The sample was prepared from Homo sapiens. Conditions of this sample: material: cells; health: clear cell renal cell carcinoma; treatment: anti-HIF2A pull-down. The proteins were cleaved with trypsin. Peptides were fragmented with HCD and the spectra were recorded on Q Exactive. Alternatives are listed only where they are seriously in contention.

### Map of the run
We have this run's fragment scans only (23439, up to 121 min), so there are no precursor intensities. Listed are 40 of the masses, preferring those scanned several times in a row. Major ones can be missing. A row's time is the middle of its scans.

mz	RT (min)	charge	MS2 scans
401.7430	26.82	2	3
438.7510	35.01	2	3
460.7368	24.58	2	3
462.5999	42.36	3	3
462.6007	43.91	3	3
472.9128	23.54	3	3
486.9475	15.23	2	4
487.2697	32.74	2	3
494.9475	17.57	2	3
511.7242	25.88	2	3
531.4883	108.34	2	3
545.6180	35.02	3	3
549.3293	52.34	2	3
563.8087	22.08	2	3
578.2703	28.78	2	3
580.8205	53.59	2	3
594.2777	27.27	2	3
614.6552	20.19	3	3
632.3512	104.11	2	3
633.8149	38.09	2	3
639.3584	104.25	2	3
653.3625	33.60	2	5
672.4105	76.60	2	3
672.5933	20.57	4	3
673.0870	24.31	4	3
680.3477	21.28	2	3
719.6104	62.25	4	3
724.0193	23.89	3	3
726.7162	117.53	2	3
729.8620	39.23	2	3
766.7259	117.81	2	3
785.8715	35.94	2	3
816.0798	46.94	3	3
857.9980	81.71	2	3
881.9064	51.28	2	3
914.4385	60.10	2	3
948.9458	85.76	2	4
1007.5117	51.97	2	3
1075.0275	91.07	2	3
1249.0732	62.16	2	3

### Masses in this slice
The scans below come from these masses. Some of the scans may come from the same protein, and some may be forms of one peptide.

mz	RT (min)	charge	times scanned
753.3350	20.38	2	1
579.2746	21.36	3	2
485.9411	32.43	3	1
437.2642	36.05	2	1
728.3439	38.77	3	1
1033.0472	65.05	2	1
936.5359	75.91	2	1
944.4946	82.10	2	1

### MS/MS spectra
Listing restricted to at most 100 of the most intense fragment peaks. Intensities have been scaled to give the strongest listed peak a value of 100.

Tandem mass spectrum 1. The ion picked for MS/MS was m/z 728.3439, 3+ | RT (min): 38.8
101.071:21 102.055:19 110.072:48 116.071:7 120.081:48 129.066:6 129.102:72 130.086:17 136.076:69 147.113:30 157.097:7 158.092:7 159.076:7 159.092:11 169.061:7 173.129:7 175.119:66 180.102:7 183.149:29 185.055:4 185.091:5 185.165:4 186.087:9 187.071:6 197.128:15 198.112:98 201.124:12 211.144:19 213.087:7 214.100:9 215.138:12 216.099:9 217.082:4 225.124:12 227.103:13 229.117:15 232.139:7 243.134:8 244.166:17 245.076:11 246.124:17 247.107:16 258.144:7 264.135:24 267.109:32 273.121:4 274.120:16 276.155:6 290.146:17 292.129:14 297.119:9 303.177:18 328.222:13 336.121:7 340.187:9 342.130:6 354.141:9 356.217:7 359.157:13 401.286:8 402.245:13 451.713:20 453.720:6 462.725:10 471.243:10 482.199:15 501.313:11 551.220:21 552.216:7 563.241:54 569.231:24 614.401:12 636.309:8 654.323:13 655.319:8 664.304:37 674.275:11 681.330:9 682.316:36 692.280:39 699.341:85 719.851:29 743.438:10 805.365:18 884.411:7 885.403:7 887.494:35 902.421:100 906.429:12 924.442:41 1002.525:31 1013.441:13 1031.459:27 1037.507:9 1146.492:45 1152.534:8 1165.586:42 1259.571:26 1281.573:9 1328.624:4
Fragment annotation: 175.12 y1+ +R, 290.15 y2+ +D, 563.24 y5+ +GSE, 692.28 y6+ +E, 805.37 y7+ +L, 902.42 y8+ +P, 451.71 y8++, 1031.46 y9+ +E, 1146.49 y10+ +D, 1259.57 y11+ +I, 267.11 b2+ +HE, 354.14 b3+ +S, 482.20 b5+ +GA, 569.23 b6+ +S, 682.32 b7+ +I, 924.44 b8+ +K[+114.0317], 462.73 b8++, 158.09 y1-NH3+, 273.12 y2-NH3+, 674.28 y6-H2O+, 884.41 y8-H2O+, 551.22 b6-H2O+, 664.30 b7-H2O+, 906.43 b8-H2O+, 453.72 b8-H2O++, 654.32 a7+, 216.10 int SGA, 340.19 int EPL, 342.13 int DEP, 471.24 int K[+114.0317]ID, 102.06 imm. E, 110.07 imm. H
Candidates:
1. HESGASIK[+114.0317]IDEPLEGSEDR [high, 90%]

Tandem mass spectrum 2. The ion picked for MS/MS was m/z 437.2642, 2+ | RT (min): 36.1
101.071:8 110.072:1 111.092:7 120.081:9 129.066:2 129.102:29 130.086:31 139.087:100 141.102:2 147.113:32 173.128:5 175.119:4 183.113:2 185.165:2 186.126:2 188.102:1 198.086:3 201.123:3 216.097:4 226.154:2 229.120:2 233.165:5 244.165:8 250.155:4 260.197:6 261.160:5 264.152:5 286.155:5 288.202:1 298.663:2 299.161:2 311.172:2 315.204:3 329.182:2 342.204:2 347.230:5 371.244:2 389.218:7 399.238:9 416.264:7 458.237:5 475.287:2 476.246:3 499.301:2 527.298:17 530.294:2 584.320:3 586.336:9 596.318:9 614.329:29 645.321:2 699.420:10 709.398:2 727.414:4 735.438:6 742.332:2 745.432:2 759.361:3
Fragment annotation: 147.11 y1+ +K, 260.20 y2+ +L, 347.23 y3+ +S, 475.29 y4+ +Q, 286.16 b2+ +RE, 399.24 b3+ +I, 527.30 b4+ +Q, 264.15 b4++, 614.33 b5+ +S, 727.41 b6+ +L, 129.10 y1-H2O+, 130.09 y1-NH3+, 596.32 b5-H2O+, 298.66 b5-H2O++, 709.40 b6-H2O+, 371.24 a3+, 499.30 a4+, 586.34 a5+, 699.42 a6+, 311.17 int IQS-H2O, 329.18 int IQS, 101.07 imm. Q
Candidates:
1. REIQSLK [very high, 98%]

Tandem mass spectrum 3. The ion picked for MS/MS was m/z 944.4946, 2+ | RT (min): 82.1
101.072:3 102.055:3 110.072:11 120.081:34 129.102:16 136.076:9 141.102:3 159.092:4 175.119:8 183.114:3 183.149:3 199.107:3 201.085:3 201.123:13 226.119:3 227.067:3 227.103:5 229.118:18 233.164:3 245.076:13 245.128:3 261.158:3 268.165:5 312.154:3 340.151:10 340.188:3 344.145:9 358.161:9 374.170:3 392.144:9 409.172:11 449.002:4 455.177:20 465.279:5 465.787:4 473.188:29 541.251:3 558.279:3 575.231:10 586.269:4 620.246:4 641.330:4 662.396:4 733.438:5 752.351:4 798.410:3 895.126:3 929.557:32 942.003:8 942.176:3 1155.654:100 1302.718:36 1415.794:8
Fragment annotation: 175.12 y1+ +R, 662.40 y5+, 733.44 y6+ +A, 929.56 y8+ +PV, 465.28 y8++, 1155.65 y10+ +PE, 1302.72 y11+ +F, 1415.79 y12+ +I, 245.08 b2+ +ED, 358.16 b3+ +L, 473.19 b4+ +D, 586.27 b5+ +I, 227.07 b2-H2O+, 340.15 b3-H2O+, 455.18 b4-H2O+, 102.06 a1+, 558.28 a5+, 199.11 int PE-CO, 201.12 int DL-CO, 227.10 int PE, 229.12 int DL, 233.16 int IF-CO, 245.13 int FP, 261.16 int IF, 268.17 int PVA, 344.15 int DLD, 374.17 int FPE, 641.33 int PEPVAF, 120.08 imm. F
Candidates:
1. EDLDIFPEPVAFLNLR [very high, 99%]

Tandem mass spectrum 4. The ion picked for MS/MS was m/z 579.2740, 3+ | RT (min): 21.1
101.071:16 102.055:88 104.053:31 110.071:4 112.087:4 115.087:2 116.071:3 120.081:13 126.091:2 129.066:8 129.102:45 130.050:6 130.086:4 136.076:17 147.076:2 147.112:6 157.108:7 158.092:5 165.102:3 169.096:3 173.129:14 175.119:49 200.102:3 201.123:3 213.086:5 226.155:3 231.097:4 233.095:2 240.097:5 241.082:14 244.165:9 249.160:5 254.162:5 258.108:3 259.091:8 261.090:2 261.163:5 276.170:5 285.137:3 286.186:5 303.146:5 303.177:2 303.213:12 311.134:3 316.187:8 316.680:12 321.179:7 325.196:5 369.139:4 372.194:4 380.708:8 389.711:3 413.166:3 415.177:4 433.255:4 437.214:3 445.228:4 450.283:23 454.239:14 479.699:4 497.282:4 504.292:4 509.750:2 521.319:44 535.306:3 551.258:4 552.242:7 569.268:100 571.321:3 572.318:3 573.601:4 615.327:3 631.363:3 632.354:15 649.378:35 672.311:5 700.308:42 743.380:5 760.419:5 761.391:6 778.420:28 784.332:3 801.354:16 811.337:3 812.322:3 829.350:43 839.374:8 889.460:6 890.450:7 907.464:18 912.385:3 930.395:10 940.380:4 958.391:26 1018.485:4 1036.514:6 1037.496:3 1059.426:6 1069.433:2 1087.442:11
Fragment annotation: 175.12 y1+ +R, 303.21 y2+ +K, 450.28 y3+ +F, 521.32 y4+ +A, 261.16 y4++, 649.38 y5+ +Q, 778.42 y6+ +E, 389.71 y6++, 907.46 y7+ +E, 1036.51 y8+ +E, 254.16 b2+ +RP, 325.20 b3+ +A, 454.24 b4+ +E, 569.27 b5+ +D, 285.14 b5++, 700.31 b6+ +M, 829.35 b7+ +E, 415.18 b7++, 958.39 b8+ +E, 479.70 b8++, 1087.44 b9+ +E, 157.11 y1-H2O+, 158.09 y1-NH3+, 286.19 y2-NH3+, 433.26 y3-NH3+, 504.29 y4-NH3+, 632.35 y5-NH3+, 316.68 y5-NH3++, 760.42 y6-H2O+, 761.39 y6-NH3+, 380.71 y6-H2O++, 889.46 y7-H2O+, 445.23 y7-H2O++, 1018.49 y8-H2O+, 509.75 y8-H2O++, 437.21 b4-NH3+, 551.26 b5-H2O+, 552.24 b5-NH3+, 811.34 b7-H2O+, 812.32 b7-NH3+, 940.38 b8-H2O+, 1069.43 b9-H2O+, 672.31 a6+, 801.35 a7+, 930.40 a8+, 573.60 precursor-NH3+++, 169.10 int PA, 200.10 int QA, 231.10 int EE-CO, 233.10 int ME-CO, 240.10 int EQ-H2O, 241.08 int EE-H2O, 258.11 int EQ, 259.09 int EE, 261.09 int ME, 276.17 int FK, 413.17 int PAED, 101.07 imm. Q, 102.06 imm. E, 104.05 imm. M, 112.09 imm. R-NH3, 120.08 imm. F
Candidates:
1. RPAEDMEEEQAFKR [very high, 99%]

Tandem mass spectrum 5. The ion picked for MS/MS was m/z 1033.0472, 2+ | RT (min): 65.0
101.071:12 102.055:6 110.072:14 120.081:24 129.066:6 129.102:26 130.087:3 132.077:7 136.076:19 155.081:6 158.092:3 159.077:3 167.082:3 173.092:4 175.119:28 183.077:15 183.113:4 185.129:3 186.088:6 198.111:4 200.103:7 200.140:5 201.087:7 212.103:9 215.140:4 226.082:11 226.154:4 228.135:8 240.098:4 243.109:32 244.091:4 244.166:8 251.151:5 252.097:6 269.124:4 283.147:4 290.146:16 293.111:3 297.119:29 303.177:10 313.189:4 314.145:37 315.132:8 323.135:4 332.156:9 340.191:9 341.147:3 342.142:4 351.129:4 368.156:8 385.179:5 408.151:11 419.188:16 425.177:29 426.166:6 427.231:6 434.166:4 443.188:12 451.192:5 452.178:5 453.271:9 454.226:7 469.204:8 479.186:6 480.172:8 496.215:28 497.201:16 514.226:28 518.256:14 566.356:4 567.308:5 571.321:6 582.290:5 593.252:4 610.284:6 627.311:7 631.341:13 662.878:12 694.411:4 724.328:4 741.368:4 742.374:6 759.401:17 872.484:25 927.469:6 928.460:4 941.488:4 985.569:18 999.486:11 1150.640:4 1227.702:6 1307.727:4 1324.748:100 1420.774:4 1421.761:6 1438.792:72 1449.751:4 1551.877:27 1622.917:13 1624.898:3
Fragment annotation: 175.12 y1+ +R, 290.15 y2+ +D, 419.19 y3+ +E, 518.26 y4+ +V, 631.34 y5+ +L, 759.40 y6+ +Q, 872.48 y7+ +L, 985.57 y8+ +L, 1227.70 y9+ +K[+114.0317], 1324.75 y10+ +P, 662.88 y10++, 1438.79 y11+ +N, 1551.88 y12+ +I, 1622.92 y13+ +A, 201.09 b2+ +EA, 315.13 b3+ +N, 443.19 b4+ +Q, 514.23 b5+ +A, 627.31 b6+ +I, 158.09 y1-NH3+, 742.37 y6-NH3+, 1307.73 y10-NH3+, 1420.77 y11-H2O+, 1421.76 y11-NH3+, 183.08 b2-H2O+, 297.12 b3-H2O+, 425.18 b4-H2O+, 426.17 b4-NH3+, 496.22 b5-H2O+, 497.20 b5-NH3+, 610.28 b6-NH3+, 724.33 b7-NH3+, 102.06 a1+, 173.09 a2+, 185.13 int AI, 186.09 int AN, 200.10 int QA, 200.14 int IN-CO, 212.10 int NP, 228.14 int IN, 243.11 int NQ, 313.19 int QAI, 314.15 int ANQ, 427.23 int NQAI, 453.27 int PK[+114.0317]L, 454.23 int NPK[+114.0317], 566.36 int PK[+114.0317]LL, 694.41 int PK[+114.0317]LLQ, 101.07 imm. Q
Candidates:
1. EANQAINPK[+114.0317]LLQLVEDR [high, 90%]

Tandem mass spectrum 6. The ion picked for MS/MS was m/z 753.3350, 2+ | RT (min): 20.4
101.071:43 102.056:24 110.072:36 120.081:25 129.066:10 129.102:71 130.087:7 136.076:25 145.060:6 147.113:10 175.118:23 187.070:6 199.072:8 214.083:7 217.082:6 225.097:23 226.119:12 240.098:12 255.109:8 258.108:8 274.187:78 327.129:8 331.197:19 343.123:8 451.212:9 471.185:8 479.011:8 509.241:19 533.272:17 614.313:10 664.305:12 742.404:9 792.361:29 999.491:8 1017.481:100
Fragment annotation: 175.12 y1+ +R, 274.19 y2+ +V, 533.27 y5+ +GSD, 664.31 y6+ +M, 792.36 y7+ +Q, 1017.48 y9+ +PQ, 509.24 y9++, 129.07 b2+ +GA, 255.11 b4-H2O+, 471.19 b6-H2O+, 101.07 a2+, 145.06 int SG, 199.07 int SE-H2O, 217.08 int SE, 226.12 int PQ, 102.06 imm. E
Candidates:
1. GASGSEPQQMGSDVR [very high, 99%]

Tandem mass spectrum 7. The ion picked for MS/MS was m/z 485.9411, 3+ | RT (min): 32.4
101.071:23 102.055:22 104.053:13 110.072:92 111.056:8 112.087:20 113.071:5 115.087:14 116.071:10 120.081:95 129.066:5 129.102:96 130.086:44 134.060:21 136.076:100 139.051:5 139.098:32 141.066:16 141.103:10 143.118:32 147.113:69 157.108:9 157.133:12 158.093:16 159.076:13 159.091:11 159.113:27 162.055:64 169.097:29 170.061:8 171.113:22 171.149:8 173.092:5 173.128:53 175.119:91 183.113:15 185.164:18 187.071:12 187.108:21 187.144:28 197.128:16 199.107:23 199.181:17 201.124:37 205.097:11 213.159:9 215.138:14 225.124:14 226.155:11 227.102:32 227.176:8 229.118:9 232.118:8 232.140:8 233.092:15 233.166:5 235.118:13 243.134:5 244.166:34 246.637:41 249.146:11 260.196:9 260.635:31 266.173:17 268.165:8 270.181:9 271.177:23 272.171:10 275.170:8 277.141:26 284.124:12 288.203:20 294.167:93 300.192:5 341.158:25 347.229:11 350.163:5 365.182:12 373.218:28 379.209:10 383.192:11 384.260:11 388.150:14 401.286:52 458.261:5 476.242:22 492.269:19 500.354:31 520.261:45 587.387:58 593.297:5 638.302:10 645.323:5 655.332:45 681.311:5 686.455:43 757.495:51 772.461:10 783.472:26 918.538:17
Fragment annotation: none made
Candidates: no confident match

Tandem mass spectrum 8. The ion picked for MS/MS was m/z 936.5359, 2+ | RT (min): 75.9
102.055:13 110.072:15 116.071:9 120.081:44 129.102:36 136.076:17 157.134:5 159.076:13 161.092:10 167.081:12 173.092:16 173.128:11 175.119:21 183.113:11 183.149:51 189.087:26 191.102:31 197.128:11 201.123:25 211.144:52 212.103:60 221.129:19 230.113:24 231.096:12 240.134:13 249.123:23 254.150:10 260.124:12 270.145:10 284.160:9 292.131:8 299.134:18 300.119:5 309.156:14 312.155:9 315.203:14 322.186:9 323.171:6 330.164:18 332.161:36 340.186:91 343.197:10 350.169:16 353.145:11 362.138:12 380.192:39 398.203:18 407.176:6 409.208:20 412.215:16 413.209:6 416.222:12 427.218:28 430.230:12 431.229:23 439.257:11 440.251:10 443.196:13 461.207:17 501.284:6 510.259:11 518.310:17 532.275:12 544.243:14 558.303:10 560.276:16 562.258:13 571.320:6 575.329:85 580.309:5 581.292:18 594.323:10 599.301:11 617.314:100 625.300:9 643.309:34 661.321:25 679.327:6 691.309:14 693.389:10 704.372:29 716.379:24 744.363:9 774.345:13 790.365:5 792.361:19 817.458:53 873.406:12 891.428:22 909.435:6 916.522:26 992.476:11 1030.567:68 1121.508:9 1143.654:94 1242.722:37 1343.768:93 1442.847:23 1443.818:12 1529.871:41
Fragment annotation: 175.12 y1+ +R, 322.19 y2+ +F, 518.31 y4+ +PV, 575.33 y5+ +G, 704.37 y6+ +E, 817.46 y7+ +I, 916.52 y8+ +V, 1030.57 y9+ +N, 1143.65 y10+ +L, 1242.72 y11+ +V, 1343.77 y12+ +T, 1442.85 y13+ +V, 1529.87 y14+ +S, 159.08 b2+ +AS, 230.11 b3+ +A, 343.20 b4+ +I, 430.23 b5+ +S, 501.28 y4-NH3+, 558.30 y5-NH3+, 212.10 b3-H2O+, 412.22 b5-H2O+, 315.20 a4+, 254.15 int GPV, 102.06 imm. E, 120.08 imm. F
Candidates:
1. ASAISVTVLNVIEGPVFR [very high, 99%]

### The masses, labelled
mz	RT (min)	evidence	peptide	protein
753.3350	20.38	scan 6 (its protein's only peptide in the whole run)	GASGSEPQQMGSDVR	WT1 (rests on one peptide)
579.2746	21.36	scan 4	RPAEDMEEEQAFKR	HNRNPK
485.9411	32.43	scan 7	no label	-
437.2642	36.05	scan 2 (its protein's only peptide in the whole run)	REIQSLK	GOLGA3 (rests on one peptide)
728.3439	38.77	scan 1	HESGASIK[+114.0317]IDEPLEGSEDR	HNRNPK
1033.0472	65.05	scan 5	EANQAINPK[+114.0317]LLQLVEDR	DDX5
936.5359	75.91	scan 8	ASAISVTVLNVIEGPVFR	DSG1, a contaminant
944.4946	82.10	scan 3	EDLDIFPEPVAFLNLR	URGCP

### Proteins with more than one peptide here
- Scans 1 and 4: 2 peptides of Heterogeneous nuclear ribonucleoprotein K (HNRNPK, P61978). These scans cover residues 22-35 and 415-433 of its 463 residues.